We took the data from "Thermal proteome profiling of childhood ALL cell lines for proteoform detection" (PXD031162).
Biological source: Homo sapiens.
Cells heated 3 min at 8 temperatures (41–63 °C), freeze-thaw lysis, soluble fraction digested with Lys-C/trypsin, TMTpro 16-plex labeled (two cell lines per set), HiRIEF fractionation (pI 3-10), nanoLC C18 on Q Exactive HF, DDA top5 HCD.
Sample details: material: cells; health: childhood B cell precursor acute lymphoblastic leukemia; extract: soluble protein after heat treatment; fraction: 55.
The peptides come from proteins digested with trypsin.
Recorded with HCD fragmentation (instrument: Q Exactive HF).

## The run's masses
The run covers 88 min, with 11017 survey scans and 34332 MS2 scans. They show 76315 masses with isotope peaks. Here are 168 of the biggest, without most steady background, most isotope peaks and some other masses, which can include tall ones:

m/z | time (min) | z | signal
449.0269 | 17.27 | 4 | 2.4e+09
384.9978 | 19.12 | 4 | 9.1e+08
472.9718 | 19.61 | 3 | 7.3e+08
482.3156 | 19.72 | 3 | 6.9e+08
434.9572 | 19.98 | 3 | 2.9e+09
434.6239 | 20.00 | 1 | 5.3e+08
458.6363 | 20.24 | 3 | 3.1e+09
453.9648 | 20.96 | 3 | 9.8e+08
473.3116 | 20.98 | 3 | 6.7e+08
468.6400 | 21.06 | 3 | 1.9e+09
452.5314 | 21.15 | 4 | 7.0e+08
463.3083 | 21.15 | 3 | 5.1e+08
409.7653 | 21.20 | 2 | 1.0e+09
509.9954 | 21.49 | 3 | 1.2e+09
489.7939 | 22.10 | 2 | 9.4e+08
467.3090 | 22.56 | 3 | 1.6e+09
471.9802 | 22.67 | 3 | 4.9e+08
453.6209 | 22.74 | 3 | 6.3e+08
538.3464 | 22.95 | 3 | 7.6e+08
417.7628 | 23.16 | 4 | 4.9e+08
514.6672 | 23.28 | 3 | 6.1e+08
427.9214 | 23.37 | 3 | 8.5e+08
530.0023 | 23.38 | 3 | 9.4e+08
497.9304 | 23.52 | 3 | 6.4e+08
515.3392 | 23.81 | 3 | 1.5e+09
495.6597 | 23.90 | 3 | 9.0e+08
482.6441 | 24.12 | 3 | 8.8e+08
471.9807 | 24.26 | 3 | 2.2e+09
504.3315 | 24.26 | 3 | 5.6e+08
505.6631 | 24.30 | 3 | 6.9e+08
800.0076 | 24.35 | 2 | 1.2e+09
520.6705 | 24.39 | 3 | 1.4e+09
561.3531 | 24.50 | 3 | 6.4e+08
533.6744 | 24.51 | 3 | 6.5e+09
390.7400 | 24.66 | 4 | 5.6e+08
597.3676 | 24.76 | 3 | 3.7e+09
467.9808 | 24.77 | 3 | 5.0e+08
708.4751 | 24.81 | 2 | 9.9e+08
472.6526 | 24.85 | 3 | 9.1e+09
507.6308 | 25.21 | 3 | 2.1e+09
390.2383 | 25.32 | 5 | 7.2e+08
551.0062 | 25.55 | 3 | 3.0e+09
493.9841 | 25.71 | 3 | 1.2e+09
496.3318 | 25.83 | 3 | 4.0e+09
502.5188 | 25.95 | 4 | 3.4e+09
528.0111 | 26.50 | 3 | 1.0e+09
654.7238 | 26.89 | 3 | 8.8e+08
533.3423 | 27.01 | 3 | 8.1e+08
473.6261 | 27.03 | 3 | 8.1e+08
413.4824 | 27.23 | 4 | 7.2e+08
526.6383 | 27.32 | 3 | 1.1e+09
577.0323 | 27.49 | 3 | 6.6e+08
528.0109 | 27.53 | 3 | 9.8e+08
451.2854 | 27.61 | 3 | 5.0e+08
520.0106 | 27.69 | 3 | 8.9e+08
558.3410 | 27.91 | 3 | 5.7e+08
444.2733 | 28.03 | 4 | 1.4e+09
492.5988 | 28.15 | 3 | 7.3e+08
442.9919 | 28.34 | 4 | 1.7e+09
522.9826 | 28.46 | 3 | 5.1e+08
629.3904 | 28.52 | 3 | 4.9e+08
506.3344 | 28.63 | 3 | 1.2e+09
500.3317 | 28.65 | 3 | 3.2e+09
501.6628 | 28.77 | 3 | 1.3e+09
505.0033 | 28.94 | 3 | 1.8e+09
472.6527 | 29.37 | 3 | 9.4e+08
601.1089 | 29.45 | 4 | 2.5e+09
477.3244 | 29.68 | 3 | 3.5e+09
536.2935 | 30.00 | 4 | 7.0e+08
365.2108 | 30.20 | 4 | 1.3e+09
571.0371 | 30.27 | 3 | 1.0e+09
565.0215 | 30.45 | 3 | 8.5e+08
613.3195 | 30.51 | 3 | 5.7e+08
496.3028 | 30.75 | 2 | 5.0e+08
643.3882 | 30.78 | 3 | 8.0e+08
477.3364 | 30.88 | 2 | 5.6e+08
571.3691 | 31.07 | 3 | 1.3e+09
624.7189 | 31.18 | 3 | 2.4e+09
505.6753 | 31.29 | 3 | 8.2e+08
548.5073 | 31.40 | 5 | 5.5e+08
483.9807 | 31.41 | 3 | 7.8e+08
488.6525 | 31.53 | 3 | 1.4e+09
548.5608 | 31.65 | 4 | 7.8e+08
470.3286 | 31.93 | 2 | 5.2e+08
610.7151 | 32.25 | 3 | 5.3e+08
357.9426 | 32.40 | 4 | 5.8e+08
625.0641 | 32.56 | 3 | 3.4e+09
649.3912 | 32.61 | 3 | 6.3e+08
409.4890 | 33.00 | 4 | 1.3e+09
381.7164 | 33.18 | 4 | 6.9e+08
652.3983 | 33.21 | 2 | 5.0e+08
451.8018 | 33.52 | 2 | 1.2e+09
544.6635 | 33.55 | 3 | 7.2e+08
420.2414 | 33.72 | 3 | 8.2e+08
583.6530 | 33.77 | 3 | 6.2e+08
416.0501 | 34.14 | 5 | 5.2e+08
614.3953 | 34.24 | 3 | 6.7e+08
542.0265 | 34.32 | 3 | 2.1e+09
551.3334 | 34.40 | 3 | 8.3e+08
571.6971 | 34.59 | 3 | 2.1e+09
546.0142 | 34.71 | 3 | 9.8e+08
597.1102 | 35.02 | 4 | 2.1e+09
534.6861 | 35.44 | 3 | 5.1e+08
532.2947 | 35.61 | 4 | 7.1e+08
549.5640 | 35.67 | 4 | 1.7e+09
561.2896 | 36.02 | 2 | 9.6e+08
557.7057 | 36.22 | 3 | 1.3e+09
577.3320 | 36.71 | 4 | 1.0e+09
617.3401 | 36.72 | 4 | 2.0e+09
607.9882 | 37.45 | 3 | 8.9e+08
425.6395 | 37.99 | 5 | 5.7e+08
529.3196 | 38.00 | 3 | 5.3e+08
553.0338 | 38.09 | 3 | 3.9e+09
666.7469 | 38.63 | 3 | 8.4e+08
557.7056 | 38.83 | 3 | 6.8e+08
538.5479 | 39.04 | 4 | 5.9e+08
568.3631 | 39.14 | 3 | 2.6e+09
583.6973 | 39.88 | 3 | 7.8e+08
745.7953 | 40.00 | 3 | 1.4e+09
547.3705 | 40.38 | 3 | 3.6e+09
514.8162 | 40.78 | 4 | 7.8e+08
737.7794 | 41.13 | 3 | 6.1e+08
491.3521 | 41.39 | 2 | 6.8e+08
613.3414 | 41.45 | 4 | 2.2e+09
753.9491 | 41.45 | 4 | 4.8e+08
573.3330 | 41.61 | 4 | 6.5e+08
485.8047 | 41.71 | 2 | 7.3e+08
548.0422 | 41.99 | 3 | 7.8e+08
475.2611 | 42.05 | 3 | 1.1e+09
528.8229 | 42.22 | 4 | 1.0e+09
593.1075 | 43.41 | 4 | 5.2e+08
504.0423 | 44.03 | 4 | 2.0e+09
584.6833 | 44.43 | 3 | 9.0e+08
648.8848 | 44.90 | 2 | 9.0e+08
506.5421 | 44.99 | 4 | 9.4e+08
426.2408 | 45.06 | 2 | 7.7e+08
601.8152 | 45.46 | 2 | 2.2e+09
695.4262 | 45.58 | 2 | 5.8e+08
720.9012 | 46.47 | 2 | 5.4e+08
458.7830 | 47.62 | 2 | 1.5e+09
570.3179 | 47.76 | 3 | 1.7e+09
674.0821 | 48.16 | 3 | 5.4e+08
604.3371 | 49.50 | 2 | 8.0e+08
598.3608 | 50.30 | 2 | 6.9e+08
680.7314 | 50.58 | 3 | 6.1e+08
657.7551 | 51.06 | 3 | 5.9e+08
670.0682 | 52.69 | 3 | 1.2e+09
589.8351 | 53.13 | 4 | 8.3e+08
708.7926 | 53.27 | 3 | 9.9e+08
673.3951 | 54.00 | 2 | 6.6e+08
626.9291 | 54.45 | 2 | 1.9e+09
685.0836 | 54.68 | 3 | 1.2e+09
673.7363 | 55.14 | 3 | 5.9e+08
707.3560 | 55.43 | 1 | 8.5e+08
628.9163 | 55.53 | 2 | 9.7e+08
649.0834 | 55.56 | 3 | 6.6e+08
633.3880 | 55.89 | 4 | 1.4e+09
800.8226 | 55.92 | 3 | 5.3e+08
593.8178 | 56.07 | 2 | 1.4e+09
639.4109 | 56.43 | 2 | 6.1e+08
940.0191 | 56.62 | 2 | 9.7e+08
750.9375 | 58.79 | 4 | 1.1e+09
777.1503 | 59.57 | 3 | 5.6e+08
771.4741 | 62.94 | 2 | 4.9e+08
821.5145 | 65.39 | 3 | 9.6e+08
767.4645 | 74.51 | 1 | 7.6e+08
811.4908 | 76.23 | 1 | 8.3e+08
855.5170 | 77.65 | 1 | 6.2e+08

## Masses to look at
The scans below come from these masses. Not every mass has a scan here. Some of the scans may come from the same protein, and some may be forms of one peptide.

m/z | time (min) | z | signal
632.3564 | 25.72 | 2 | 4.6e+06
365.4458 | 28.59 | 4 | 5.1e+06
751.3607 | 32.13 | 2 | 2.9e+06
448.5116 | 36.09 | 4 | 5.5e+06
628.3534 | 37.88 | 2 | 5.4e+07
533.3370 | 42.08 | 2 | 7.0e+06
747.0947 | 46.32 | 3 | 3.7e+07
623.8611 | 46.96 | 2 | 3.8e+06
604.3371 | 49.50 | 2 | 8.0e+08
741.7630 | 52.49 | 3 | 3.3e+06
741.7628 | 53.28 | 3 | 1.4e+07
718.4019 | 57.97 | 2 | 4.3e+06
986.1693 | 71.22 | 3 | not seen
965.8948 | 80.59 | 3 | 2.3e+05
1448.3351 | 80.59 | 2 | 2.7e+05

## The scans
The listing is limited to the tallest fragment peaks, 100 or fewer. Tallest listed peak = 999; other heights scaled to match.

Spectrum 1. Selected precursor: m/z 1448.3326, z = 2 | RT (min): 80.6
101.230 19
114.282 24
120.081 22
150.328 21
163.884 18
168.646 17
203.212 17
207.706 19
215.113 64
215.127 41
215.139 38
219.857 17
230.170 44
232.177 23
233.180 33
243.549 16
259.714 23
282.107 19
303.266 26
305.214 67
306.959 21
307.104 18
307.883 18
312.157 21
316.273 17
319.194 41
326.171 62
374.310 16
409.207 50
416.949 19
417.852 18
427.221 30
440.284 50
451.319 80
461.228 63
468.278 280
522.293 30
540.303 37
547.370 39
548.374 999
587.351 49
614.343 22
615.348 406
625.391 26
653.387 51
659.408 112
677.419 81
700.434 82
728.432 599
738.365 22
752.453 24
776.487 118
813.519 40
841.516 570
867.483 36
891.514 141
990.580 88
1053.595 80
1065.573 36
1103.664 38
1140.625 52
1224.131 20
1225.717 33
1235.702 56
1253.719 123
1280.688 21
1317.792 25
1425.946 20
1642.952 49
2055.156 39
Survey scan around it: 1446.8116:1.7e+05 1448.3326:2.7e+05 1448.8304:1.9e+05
Possible peptides:
1. [TMTpro]-YFILPDSLPLDTLLVDVEPK[TMTpro] - 99%
Protein: Small nuclear ribonucleoprotein Sm D1 (SNRPD1, P62314)
Fragment ions:
m/z 451.319: y1+
m/z 548.374: y2+
m/z 677.419: y3+
m/z 776.487: y4+
m/z 891.514: y5+
m/z 990.580: y6+
m/z 1103.664: y7+
m/z 1317.792: y9+
m/z 1642.952: y12+
m/z 2055.156: y16+
m/z 468.278: b1+
m/z 615.348: b2+
m/z 728.432: b3+
m/z 841.516: b4+
m/z 1053.595: b6+
m/z 1140.625: b7+
m/z 1253.719: b8+
m/z 659.408: y3-H2O+
m/z 1235.702: b8-H2O+
m/z 440.284: a1+
m/z 587.351: a2+
m/z 700.434: a3+
m/z 813.519: a4+
m/z 1225.717: a8+
m/z 215.139: int(TL)
m/z 326.171: int(LPD)
m/z 427.221: int(PLDT)
m/z 540.303: int(PLDTL)
m/z 653.387: int(PLDTLL)
m/z 120.081: immonium F
m/z 305.214: intact tag

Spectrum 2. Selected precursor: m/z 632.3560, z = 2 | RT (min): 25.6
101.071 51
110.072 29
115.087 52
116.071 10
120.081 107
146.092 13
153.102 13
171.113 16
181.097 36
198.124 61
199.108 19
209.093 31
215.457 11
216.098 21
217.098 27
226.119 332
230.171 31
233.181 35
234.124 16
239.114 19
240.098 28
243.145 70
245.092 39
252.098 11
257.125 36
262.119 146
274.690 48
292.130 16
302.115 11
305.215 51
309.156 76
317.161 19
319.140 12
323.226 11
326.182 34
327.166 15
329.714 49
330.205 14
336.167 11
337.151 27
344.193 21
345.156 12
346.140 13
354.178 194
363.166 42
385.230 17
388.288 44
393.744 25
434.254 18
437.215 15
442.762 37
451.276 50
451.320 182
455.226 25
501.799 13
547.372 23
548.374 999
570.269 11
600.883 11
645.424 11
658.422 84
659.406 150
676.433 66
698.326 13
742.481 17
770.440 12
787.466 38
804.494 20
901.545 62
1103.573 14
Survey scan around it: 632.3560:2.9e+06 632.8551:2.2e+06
Possible peptides:
1. FNTPQQPK[TMTpro] - 99%
Protein: Obg-like ATPase 1 (OLA1, Q9NTK5)
Fragment ions:
m/z 451.320: y1+
m/z 548.374: y2+
m/z 676.433: y3+
m/z 804.494: y4+
m/z 901.545: y5+
m/z 451.276: y5++
m/z 501.799: y6++
m/z 262.119: b2+
m/z 363.166: b3+
m/z 658.422: y3-H2O+
m/z 659.406: y3-NH3+
m/z 787.466: y4-NH3+
m/z 442.762: y5-NH3++
m/z 245.092: b2-NH3+
m/z 345.156: b3-H2O+
m/z 346.140: b3-NH3+
m/z 570.269: b5-H2O+
m/z 698.326: b6-H2O+
m/z 234.124: a2+
m/z 171.113: int(TP-CO)
m/z 181.097: int(TP-H2O)
m/z 198.124: int(PQ-CO)
m/z 199.108: int(TP)
m/z 216.098: int(NT)
m/z 226.119: int(PQ)
m/z 257.125: int(QQ)
m/z 309.156: int(TPQ-H2O)
m/z 327.166: int(TPQ)
m/z 354.178: int(PQQ)
m/z 455.226: int(TPQQ)
m/z 101.071: immonium Q
m/z 120.081: immonium F
m/z 305.215: intact tag

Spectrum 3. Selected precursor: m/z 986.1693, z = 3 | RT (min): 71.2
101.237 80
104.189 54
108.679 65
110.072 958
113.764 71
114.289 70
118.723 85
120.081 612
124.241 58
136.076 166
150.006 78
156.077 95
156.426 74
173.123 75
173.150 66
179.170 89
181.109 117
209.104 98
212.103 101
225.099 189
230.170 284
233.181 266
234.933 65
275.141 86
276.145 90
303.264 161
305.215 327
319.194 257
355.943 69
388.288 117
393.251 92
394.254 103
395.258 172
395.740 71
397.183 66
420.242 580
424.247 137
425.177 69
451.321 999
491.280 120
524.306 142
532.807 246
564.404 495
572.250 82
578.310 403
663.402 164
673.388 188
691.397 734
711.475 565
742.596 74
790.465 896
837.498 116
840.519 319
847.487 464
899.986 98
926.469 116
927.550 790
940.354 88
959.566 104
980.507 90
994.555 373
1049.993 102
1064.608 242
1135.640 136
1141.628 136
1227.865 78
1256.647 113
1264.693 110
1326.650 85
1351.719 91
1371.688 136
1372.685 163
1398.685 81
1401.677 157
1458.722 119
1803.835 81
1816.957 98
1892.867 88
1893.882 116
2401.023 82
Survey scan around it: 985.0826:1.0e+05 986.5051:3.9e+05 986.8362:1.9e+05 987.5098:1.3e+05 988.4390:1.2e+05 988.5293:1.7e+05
Possible peptides:
1. [TMTpro]-DASIVGFFDDSFSEAHSEFLK[TMTpro] - 99%
Protein: Protein disulfide-isomerase A3 (PDIA3, P30101)
Fragment ions:
m/z 451.321: y1+
m/z 564.404: y2+
m/z 711.475: y3+
m/z 840.519: y4+
m/z 927.550: y5+
m/z 1064.608: y6+
m/z 532.807: y6++
m/z 1135.640: y7+
m/z 1264.693: y8+
m/z 1351.719: y9+
m/z 420.242: b1+
m/z 491.280: b2+
m/z 578.310: b3+
m/z 691.397: b4+
m/z 790.465: b5+
m/z 847.487: b6+
m/z 994.555: b7+
m/z 1141.628: b8+
m/z 1256.647: b9+
m/z 1371.688: b10+
m/z 1458.722: b11+
m/z 673.388: b4-H2O+
m/z 1803.835: b14-H2O+
m/z 1049.993: b17-H2O++
m/z 663.402: a4+
m/z 181.109: int(AH-CO)
m/z 209.104: int(AH)
m/z 225.099: int(HS)
m/z 425.177: int(SEAH)
m/z 110.072: immonium H
m/z 120.081: immonium F
m/z 305.215: intact tag
m/z 1372.685: b10+ 13C

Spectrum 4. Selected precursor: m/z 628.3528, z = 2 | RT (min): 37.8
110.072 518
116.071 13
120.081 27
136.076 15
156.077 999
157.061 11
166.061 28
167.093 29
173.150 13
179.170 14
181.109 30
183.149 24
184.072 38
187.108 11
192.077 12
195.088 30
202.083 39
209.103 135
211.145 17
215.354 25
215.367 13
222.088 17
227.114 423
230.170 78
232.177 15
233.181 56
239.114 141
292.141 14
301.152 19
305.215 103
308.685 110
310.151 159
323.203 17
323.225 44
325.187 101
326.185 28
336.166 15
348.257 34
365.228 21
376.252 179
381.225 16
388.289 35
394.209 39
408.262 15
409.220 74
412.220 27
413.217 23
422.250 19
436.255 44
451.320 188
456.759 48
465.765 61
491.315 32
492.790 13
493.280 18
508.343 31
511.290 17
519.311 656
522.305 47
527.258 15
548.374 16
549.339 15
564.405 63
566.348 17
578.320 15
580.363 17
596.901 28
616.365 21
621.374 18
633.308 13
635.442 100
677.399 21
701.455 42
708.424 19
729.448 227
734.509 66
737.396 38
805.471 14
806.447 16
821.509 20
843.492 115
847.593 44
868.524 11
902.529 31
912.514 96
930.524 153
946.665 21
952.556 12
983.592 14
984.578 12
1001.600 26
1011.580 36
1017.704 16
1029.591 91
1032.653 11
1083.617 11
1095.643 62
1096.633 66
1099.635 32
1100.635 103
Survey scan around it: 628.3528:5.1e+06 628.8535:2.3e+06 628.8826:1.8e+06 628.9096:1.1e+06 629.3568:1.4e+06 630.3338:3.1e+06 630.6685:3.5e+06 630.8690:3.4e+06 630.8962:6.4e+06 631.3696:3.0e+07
Possible peptides:
1. [TMTpro]-AE[Methyl]PLNSVAH - 90%
Protein: U6 snRNA-associated Sm-like protein LSm8 (LSM8, O95777)
Fragment ions:
m/z 156.077: y1+
m/z 227.114: y2+
m/z 326.185: y3+
m/z 413.217: y4+
m/z 527.258: y5+
m/z 737.396: y7+
m/z 376.252: b1+
m/z 519.311: b2+
m/z 616.365: b3+
m/z 729.448: b4+
m/z 843.492: b5+
m/z 930.524: b6+
m/z 1029.591: b7+
m/z 1100.635: b8+
m/z 209.103: y2-H2O+
m/z 912.514: b6-H2O+
m/z 1011.580: b7-H2O+
m/z 348.257: a1+
m/z 491.315: a2+
m/z 701.455: a4+
m/z 902.529: a6+
m/z 1001.600: a7+
m/z 183.149: int(PL-CO)
m/z 184.072: int(NS-H2O)
m/z 187.108: int(SV)
m/z 202.083: int(NS)
m/z 211.145: int(PL)
m/z 301.152: int(NSV)
m/z 325.187: int(PLN)
m/z 412.220: int(PLNS)
m/z 511.290: int(PLNSV)
m/z 110.072: immonium H
m/z 305.215: intact tag

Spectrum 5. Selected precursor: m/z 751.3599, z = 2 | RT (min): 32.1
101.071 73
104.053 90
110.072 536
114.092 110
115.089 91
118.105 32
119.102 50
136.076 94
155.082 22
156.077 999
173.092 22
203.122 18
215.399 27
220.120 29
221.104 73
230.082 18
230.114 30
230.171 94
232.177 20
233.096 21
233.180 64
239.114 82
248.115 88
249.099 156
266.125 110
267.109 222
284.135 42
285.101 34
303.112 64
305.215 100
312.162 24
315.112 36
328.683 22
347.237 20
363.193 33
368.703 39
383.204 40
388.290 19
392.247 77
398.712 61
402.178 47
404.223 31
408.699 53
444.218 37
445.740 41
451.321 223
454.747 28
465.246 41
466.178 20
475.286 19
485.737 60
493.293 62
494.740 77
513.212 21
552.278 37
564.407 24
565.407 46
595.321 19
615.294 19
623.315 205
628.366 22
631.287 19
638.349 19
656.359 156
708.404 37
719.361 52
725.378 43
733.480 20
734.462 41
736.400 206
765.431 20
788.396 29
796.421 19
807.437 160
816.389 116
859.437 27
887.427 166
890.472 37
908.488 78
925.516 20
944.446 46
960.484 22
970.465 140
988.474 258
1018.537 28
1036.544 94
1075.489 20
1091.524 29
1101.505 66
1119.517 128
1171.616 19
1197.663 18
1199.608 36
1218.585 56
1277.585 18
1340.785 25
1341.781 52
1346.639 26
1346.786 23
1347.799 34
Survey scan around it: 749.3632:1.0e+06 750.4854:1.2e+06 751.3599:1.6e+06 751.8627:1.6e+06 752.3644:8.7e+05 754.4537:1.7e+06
Possible peptides:
1. [TMTpro]-STYC[Carbamidomethyl]ATMVQH - 99%
Protein: GPN-loop GTPase 3 (GPN3, Q9UHW5)
Fragment ions:
m/z 156.077: y1+
m/z 284.135: y2+
m/z 383.204: y3+
m/z 615.294: y5+
m/z 392.247: b1+
m/z 493.293: b2+
m/z 656.359: b3+
m/z 816.389: b4+
m/z 887.427: b5+
m/z 988.474: b6+
m/z 1119.517: b7+
m/z 1218.585: b8+
m/z 1346.639: b9+
m/z 266.125: y2-H2O+
m/z 267.109: y2-NH3+
m/z 475.286: b2-H2O+
m/z 638.349: b3-H2O+
m/z 970.465: b6-H2O+
m/z 1101.505: b7-H2O+
m/z 628.366: a3+
m/z 788.396: a4+
m/z 859.437: a5+
m/z 960.484: a6+
m/z 1091.524: a7+
m/z 155.082: int(AT-H2O)
m/z 173.092: int(AT)
m/z 233.096: int(TM)
m/z 101.071: immonium Q
m/z 104.053: immonium M
m/z 110.072: immonium H
m/z 136.076: immonium Y
m/z 305.215: intact tag

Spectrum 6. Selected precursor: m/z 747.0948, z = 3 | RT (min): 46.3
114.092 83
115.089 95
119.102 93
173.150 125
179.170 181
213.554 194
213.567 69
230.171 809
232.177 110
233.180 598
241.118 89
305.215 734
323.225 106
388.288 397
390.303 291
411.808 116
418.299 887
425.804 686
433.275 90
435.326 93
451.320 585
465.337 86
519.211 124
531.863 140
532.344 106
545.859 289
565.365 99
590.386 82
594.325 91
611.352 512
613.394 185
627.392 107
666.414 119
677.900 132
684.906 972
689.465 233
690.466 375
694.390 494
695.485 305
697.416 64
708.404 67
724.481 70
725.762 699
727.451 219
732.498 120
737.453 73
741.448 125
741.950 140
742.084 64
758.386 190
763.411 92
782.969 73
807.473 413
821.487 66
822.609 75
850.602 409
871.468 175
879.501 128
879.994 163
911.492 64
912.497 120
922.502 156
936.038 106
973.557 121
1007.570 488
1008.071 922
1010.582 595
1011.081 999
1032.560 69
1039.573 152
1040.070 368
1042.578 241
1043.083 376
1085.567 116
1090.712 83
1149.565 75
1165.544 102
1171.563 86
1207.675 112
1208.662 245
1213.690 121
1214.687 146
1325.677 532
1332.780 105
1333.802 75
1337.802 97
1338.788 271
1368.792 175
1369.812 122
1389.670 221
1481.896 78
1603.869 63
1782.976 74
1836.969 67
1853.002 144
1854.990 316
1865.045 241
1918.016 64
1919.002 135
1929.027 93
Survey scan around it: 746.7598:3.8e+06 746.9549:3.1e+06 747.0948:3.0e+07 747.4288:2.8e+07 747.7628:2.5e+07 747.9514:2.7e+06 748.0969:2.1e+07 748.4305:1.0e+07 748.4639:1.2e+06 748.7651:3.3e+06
Possible peptides:
1. [TMTpro]-LK[TMTpro]PE[Methyl]YDIM[Oxidation]C[Carbamidomethyl]K[TMTpro] - 90%
Protein: Obg-like ATPase 1 (OLA1, Q9NTK5)
Fragment ions:
m/z 451.320: y1+
m/z 611.352: y2+
m/z 758.386: y3+
m/z 871.468: y4+
m/z 1149.565: y6+
m/z 1389.670: y8+
m/z 911.492: y9++
m/z 418.299: b1+
m/z 850.602: b2+
m/z 425.804: b2++
m/z 1090.712: b4+
m/z 545.859: b4++
m/z 627.392: b5++
m/z 1368.792: b6+
m/z 684.906: b6++
m/z 1481.896: b7+
m/z 741.448: b7++
m/z 594.325: y2-NH3+
m/z 694.390: y3-CH4SO+
m/z 807.473: y4-CH4SO+
m/z 922.502: y5-CH4SO+
m/z 1085.567: y6-CH4SO+
m/z 1325.677: y8-CH4SO+
m/z 390.303: a1+
m/z 822.609: a2+
m/z 725.762: precursor-CH4SO+++
m/z 519.211: int(PE[Methyl]YD)
m/z 305.215: intact tag
m/z 741.950: b7++ 13C

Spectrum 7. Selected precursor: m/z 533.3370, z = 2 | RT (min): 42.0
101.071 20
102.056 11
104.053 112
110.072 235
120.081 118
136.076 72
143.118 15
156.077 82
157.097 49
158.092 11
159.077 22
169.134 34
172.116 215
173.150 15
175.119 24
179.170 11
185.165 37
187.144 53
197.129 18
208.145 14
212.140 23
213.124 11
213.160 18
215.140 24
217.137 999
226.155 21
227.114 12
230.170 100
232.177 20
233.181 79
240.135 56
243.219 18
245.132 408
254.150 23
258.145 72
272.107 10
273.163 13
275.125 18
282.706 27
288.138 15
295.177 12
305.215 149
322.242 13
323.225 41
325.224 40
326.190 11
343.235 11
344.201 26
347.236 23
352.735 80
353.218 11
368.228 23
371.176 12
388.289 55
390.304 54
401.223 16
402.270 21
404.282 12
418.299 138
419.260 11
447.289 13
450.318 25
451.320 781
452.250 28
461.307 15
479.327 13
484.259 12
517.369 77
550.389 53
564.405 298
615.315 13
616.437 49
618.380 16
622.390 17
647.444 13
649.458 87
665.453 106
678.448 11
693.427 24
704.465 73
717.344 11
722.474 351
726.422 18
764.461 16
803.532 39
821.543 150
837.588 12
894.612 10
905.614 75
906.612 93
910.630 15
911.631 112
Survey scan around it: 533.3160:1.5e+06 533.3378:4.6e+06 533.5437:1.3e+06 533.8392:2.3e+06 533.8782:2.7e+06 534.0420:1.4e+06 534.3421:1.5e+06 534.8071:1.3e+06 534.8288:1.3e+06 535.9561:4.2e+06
Possible peptides:
1. MIVGTLK[TMTpro] - 98%
Protein: U6 snRNA-associated Sm-like protein LSm8 (LSM8, O95777)
Fragment ions:
m/z 451.320: y1+
m/z 564.405: y2+
m/z 665.453: y3+
m/z 722.474: y4+
m/z 821.543: y5+
m/z 245.132: b2+
m/z 344.201: b3+
m/z 401.223: b4+
m/z 647.444: y3-H2O+
m/z 704.465: y4-H2O+
m/z 352.735: y4-H2O++
m/z 803.532: y5-H2O+
m/z 402.270: y5-H2O++
m/z 326.190: b3-H2O+
m/z 484.259: b5-H2O+
m/z 217.137: a2+
m/z 157.097: int(VG)
m/z 159.077: int(GT)
m/z 185.165: int(IV-CO)
m/z 187.144: int(TL-CO)
m/z 197.129: int(TL-H2O)
m/z 213.160: int(IV)
m/z 215.140: int(TL)
m/z 240.135: int(VGT-H2O)
m/z 258.145: int(VGT)
m/z 104.053: immonium M
m/z 305.215: intact tag

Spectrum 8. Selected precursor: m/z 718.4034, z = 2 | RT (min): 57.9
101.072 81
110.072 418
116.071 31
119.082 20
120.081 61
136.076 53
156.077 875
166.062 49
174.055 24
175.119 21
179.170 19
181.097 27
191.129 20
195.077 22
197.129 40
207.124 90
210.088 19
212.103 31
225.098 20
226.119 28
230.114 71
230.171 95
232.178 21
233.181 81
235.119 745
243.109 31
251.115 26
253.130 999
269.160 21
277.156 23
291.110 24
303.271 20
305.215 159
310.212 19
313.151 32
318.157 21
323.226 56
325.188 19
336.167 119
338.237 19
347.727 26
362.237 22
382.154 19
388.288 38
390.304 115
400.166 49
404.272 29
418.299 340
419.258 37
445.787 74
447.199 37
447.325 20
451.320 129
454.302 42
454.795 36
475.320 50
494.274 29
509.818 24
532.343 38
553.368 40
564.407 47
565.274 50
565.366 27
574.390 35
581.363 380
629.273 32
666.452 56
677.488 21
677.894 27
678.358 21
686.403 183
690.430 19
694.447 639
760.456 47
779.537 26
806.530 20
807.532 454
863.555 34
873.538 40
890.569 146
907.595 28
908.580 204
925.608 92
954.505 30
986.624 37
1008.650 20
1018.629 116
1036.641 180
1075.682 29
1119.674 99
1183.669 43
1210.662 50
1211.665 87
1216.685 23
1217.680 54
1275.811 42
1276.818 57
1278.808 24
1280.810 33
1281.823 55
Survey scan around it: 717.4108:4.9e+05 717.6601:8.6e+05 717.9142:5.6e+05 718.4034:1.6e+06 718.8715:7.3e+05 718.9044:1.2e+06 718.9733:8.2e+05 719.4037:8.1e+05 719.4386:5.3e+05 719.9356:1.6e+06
Possible peptides:
1. [TMTpro]-LYLLTQM[Oxidation]PH - 99%
Protein: TRPM8 channel-associated factor 1 (TCAF1, Q9Y4C2)
Fragment ions:
m/z 156.077: y1+
m/z 253.130: y2+
m/z 400.166: y3+
m/z 629.273: y5+
m/z 418.299: b1+
m/z 581.363: b2+
m/z 694.447: b3+
m/z 807.532: b4+
m/z 908.580: b5+
m/z 1036.641: b6+
m/z 1183.669: b7+
m/z 235.119: y2-H2O+
m/z 336.167: y3-CH4SO+
m/z 382.154: y3-H2O+
m/z 565.274: y5-CH4SO+
m/z 678.358: y6-CH4SO+
m/z 954.505: y8-CH4SO+
m/z 890.569: b5-H2O+
m/z 1018.629: b6-H2O+
m/z 1119.674: b7-CH4SO+
m/z 390.304: a1+
m/z 553.368: a2+
m/z 666.452: a3+
m/z 779.537: a4+
m/z 686.403: precursor-CH4SO++
m/z 212.103: int(TQ-H2O)
m/z 230.114: int(TQ)
m/z 277.156: int(YL)
m/z 101.072: immonium Q
m/z 110.072: immonium H
m/z 136.076: immonium Y
m/z 305.215: intact tag

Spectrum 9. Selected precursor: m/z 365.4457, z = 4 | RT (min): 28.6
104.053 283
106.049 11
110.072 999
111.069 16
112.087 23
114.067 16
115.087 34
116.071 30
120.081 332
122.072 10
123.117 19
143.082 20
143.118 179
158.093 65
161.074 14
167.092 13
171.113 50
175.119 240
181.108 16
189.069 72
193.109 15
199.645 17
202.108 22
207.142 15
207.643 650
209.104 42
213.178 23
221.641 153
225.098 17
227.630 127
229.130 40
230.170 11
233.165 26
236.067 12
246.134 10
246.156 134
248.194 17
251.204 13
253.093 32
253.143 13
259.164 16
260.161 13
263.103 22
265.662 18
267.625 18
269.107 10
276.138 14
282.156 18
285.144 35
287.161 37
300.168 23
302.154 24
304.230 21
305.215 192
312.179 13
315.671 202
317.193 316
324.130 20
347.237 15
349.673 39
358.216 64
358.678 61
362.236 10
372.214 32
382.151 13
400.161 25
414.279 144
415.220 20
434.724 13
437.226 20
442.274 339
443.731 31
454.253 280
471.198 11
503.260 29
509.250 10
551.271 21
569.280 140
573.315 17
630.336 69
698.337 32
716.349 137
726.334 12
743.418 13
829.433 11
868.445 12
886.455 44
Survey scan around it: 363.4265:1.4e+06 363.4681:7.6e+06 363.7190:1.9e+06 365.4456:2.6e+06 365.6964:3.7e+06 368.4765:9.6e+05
Possible peptides:
1. [TMTpro]-HMGLFDHAAR - 99%
Protein: Isocitrate dehydrogenase [NAD] subunit alpha, mitochondrial (IDH3A, P50213)
Fragment ions:
m/z 175.119: y1+
m/z 246.156: y2+
m/z 317.193: y3+
m/z 454.253: y4+
m/z 227.630: y4++
m/z 569.280: y5+
m/z 285.144: y5++
m/z 716.349: y6+
m/z 358.678: y6++
m/z 829.433: y7+
m/z 415.220: y7++
m/z 886.455: y8+
m/z 443.731: y8++
m/z 509.250: y9++
m/z 442.274: b1+
m/z 221.641: b1++
m/z 573.315: b2+
m/z 287.161: b2++
m/z 630.336: b3+
m/z 315.671: b3++
m/z 743.418: b4+
m/z 372.214: b4++
m/z 503.260: b6++
m/z 158.093: y1-NH3+
m/z 229.130: y2-NH3+
m/z 300.168: y3-NH3+
m/z 437.226: y4-NH3+
m/z 551.271: y5-H2O+
m/z 276.138: y5-H2O++
m/z 698.337: y6-H2O+
m/z 349.673: y6-H2O++
m/z 868.445: y8-H2O+
m/z 434.724: y8-H2O++
m/z 414.279: a1+
m/z 115.087: int(AA-CO)
m/z 143.082: int(AA)
m/z 143.118: int(GL-CO)
m/z 161.074: int(MG-CO)
m/z 171.113: int(GL)
m/z 181.108: int(HA-CO)
m/z 189.069: int(MG)
m/z 209.104: int(HA)
m/z 225.098: int(DH-CO)
m/z 253.093: int(DH)
m/z 263.103: int(FD)
m/z 302.154: int(MGL)
m/z 324.130: int(DHA)
m/z 400.161: int(FDH)
m/z 471.198: int(FDHA)
m/z 104.053: immonium M
m/z 110.072: immonium H
m/z 112.087: immonium R-NH3
m/z 120.081: immonium F
m/z 305.215: intact tag

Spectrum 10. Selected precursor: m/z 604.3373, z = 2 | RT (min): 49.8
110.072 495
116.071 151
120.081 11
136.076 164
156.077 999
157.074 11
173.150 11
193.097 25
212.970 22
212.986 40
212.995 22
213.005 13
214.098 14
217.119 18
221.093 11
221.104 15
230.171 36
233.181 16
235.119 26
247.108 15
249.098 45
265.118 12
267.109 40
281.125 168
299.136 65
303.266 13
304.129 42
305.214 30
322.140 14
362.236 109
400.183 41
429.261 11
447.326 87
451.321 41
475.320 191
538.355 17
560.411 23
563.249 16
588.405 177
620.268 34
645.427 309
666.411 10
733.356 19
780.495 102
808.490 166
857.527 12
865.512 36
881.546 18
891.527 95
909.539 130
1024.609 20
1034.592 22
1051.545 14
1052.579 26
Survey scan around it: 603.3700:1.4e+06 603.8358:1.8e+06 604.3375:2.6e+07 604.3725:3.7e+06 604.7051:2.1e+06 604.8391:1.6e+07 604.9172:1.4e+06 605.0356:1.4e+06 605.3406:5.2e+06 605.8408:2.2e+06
Possible peptides: no reliable match

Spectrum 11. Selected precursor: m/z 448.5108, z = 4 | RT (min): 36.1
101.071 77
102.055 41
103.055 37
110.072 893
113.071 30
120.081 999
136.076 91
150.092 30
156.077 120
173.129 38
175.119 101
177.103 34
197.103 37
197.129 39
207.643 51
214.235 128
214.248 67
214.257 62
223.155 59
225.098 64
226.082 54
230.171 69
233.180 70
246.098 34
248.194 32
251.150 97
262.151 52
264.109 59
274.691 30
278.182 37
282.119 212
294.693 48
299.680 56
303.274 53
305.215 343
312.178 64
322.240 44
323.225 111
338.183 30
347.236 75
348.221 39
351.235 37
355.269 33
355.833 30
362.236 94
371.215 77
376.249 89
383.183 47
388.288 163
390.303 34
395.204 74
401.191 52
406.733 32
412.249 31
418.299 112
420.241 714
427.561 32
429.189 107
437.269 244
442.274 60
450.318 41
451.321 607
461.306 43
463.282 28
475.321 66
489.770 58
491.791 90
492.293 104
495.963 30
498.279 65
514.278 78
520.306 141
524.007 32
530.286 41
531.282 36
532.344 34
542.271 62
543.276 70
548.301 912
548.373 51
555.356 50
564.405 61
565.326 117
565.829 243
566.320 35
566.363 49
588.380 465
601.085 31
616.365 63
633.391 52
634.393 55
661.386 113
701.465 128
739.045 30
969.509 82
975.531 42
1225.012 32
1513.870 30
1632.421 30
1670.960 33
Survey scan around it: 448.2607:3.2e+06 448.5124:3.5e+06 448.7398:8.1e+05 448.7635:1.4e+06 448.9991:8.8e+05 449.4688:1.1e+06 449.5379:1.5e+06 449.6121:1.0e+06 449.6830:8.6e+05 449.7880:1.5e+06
Possible peptides:
1. [TMTpro]-DQIFGSHLHK[TMTpro] with an M+1 precursor - 99%
Protein: Rho GTPase-activating protein 15 (ARHGAP15, Q53QZ3)
Fragment ions:
m/z 451.321: y1+
m/z 588.380: y2+
m/z 294.693: y2++
m/z 701.465: y3+
m/z 351.235: y3++
m/z 463.282: y5++
m/z 491.791: y6++
m/z 565.326: y7++
m/z 420.241: b1+
m/z 548.301: b2+
m/z 661.386: b3+
m/z 530.286: b2-H2O+
m/z 520.306: a2+
m/z 633.391: a3+
m/z 197.103: int(SH-CO)
m/z 223.155: int(HL-CO)
m/z 225.098: int(SH)
m/z 251.150: int(HL)
m/z 264.109: int(GSH-H2O)
m/z 282.119: int(GSH)
m/z 338.183: int(SHL)
m/z 395.204: int(GSHL)
m/z 429.189: int(FGSH)
m/z 101.071: immonium Q
m/z 110.072: immonium H
m/z 120.081: immonium F
m/z 305.215: intact tag
m/z 492.293: y6++ 13C
m/z 565.829: y7++ 13C
m/z 634.393: a3+ 13C

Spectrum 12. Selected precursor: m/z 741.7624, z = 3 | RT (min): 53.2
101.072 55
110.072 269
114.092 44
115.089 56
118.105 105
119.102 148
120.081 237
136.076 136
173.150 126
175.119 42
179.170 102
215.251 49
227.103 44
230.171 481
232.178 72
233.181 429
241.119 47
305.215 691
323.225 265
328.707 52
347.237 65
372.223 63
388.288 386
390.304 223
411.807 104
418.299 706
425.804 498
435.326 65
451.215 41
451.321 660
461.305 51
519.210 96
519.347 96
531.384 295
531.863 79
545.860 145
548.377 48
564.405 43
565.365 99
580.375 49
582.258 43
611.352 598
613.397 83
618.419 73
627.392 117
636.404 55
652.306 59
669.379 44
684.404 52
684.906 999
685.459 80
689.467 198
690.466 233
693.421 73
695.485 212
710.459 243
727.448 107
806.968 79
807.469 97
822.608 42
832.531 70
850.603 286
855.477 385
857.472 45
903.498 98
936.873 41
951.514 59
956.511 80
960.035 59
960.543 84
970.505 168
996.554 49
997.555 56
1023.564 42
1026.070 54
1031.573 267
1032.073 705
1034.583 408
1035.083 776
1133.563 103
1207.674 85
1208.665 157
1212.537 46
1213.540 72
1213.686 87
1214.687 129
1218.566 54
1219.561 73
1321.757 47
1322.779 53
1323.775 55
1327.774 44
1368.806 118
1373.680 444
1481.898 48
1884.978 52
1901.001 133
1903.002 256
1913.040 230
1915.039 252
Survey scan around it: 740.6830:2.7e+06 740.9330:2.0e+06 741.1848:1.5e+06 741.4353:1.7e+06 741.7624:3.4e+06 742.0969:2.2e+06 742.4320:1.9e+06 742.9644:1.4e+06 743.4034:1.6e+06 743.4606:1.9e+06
Against scan 6, this peptide measures about 16.00 Da lighter. Recurring here: that scan's b2++, b4++, b5++, b6+, b6++, b7+, y1+ and y2+. Shifted by that mass, divided by the ion's charge: scan 6's y4+ to 855.477, y6+ to 1133.563, y8+ to 1373.680, y9++ to 903.498.
Possible peptides:
1. [TMTpro]-LK[TMTpro]PE[Methyl]YDIMC[Carbamidomethyl]K[TMTpro] - 90%
Protein: Obg-like ATPase 1 (OLA1, Q9NTK5)
Fragment ions:
m/z 451.321: y1+
m/z 611.352: y2+
m/z 855.477: y4+
m/z 970.505: y5+
m/z 1133.563: y6+
m/z 1373.680: y8+
m/z 903.498: y9++
m/z 418.299: b1+
m/z 850.603: b2+
m/z 425.804: b2++
m/z 545.860: b4++
m/z 627.392: b5++
m/z 1368.806: b6+
m/z 684.906: b6++
m/z 1481.898: b7+
m/z 806.968: b8++
m/z 390.304: a1+
m/z 822.608: a2+
m/z 519.210: int(PE[Methyl]YD)
m/z 136.076: immonium Y
m/z 305.215: intact tag
m/z 807.469: b8++ 13C

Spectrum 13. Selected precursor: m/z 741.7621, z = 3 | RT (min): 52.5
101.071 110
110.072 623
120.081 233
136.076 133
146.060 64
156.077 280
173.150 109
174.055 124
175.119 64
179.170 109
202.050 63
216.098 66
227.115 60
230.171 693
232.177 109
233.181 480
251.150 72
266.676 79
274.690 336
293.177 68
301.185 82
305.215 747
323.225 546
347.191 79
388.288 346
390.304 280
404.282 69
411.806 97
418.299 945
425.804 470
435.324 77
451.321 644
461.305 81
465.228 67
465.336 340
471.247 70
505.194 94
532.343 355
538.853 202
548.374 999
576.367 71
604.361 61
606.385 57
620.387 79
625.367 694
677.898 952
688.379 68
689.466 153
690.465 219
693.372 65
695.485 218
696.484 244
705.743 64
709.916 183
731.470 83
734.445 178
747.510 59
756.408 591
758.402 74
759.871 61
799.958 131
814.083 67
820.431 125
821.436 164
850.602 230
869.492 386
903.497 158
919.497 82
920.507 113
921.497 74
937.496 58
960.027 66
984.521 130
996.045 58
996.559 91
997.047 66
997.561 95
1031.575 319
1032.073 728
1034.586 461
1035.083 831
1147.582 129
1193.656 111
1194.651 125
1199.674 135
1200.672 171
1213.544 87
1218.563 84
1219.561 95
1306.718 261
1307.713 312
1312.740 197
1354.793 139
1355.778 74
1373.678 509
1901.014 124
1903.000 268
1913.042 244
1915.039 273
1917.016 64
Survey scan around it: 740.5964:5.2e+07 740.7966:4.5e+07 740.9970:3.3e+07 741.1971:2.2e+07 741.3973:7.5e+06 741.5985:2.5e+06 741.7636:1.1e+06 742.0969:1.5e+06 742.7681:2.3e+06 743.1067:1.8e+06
Same precursor as scan 12. A modification may sit on another residue here, which would move the fragments between the two sites. The peaks in common include scan 12's b1+, b2+, b2++, y1+, y8+ and y9++.
Possible peptides:
1. [TMTpro]-LK[TMTpro]PEYDIMC[Propionamide]K[TMTpro] - 90%
Protein: Obg-like ATPase 1 (OLA1, Q9NTK5)
Fragment ions:
m/z 451.321: y1+
m/z 625.367: y2+
m/z 756.408: y3+
m/z 869.492: y4+
m/z 984.521: y5+
m/z 1147.582: y6+
m/z 1373.678: y8+
m/z 903.497: y9++
m/z 418.299: b1+
m/z 850.602: b2+
m/z 425.804: b2++
m/z 538.853: b4++
m/z 620.387: b5++
m/z 1354.793: b6+
m/z 677.898: b6++
m/z 734.445: b7++
m/z 799.958: b8++
m/z 390.304: a1+
m/z 505.194: int(PEYD)
m/z 136.076: immonium Y
m/z 305.215: intact tag

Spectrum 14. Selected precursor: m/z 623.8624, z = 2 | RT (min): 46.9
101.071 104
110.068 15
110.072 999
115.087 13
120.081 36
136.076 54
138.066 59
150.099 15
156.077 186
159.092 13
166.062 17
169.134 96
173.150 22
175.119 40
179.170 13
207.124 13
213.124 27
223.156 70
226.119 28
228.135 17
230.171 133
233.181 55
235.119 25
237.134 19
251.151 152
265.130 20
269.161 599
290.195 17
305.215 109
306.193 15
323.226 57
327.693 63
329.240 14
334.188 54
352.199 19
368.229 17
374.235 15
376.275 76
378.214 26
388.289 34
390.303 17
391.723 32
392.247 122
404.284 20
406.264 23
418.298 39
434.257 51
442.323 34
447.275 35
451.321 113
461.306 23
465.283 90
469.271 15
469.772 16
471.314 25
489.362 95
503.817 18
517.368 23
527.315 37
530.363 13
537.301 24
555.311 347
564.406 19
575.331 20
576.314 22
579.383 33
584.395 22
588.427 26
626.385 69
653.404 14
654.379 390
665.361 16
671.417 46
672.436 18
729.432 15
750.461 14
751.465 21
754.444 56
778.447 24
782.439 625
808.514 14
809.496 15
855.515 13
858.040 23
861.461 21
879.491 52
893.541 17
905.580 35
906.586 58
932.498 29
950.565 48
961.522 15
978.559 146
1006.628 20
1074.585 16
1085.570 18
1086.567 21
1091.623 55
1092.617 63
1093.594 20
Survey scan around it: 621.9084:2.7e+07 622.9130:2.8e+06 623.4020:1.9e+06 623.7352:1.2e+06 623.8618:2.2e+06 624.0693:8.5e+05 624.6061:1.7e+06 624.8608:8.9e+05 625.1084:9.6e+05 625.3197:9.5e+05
Possible peptides:
1. [TMTpro]-SYVQPVHL - 98%
Protein: GRB2-related adapter protein (GRAP, Q13588)
Fragment ions:
m/z 269.161: y2+
m/z 368.229: y3+
m/z 465.283: y4+
m/z 392.247: b1+
m/z 555.311: b2+
m/z 654.379: b3+
m/z 782.439: b4+
m/z 879.491: b5+
m/z 978.559: b6+
m/z 251.151: y2-H2O+
m/z 447.275: y4-H2O+
m/z 576.314: y5-NH3+
m/z 537.301: b2-H2O+
m/z 527.315: a2+
m/z 626.385: a3+
m/z 754.444: a4+
m/z 950.565: a6+
m/z 226.119: int(QP)
m/z 228.135: int(VQ)
m/z 237.134: int(VH)
m/z 334.188: int(PVH)
m/z 101.071: immonium Q
m/z 110.072: immonium H
m/z 136.076: immonium Y
m/z 305.215: intact tag

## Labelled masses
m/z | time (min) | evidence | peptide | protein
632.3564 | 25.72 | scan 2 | FNTPQQPK[TMTpro] | OLA1
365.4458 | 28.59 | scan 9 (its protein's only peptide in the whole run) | [TMTpro]-HMGLFDHAAR | IDH3A (rests on one peptide)
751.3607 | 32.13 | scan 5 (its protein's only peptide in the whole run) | [TMTpro]-STYC[Carbamidomethyl]ATMVQH | GPN3 (rests on one peptide)
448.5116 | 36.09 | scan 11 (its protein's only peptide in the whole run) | [TMTpro]-DQIFGSHLHK[TMTpro] with an M+1 precursor | ARHGAP15 (rests on one peptide)
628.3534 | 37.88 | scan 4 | [TMTpro]-AE[Methyl]PLNSVAH | LSM8
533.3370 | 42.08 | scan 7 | MIVGTLK[TMTpro] | LSM8
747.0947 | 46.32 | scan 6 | [TMTpro]-LK[TMTpro]PE[Methyl]YDIM[Oxidation]C[Carbamidomethyl]K[TMTpro] | OLA1
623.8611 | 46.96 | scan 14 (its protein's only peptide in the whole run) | [TMTpro]-SYVQPVHL | GRAP (rests on one peptide)
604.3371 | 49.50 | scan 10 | unassigned | -
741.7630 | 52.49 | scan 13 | [TMTpro]-LK[TMTpro]PEYDIMC[Propionamide]K[TMTpro] | OLA1
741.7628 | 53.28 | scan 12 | [TMTpro]-LK[TMTpro]PE[Methyl]YDIMC[Carbamidomethyl]K[TMTpro] | OLA1
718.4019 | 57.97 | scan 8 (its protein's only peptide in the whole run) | [TMTpro]-LYLLTQM[Oxidation]PH | TCAF1 (rests on one peptide)
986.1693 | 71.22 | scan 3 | [TMTpro]-DASIVGFFDDSFSEAHSEFLK[TMTpro] | PDIA3
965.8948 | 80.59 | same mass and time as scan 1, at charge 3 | [TMTpro]-YFILPDSLPLDTLLVDVEPK[TMTpro] | SNRPD1
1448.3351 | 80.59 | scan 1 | [TMTpro]-YFILPDSLPLDTLLVDVEPK[TMTpro] | SNRPD1

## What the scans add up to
- Scans 2, 6, 12 and 13: 2 peptides of Obg-like ATPase 1 (OLA1, Q9NTK5). These scans cover residues 179-188 and 387-394 of its 396 residues.
- Scans 4 and 7: 2 peptides of U6 snRNA-associated Sm-like protein LSm8 (LSM8, O95777). These scans cover residues 22-28 and 88-96 of its 96 residues.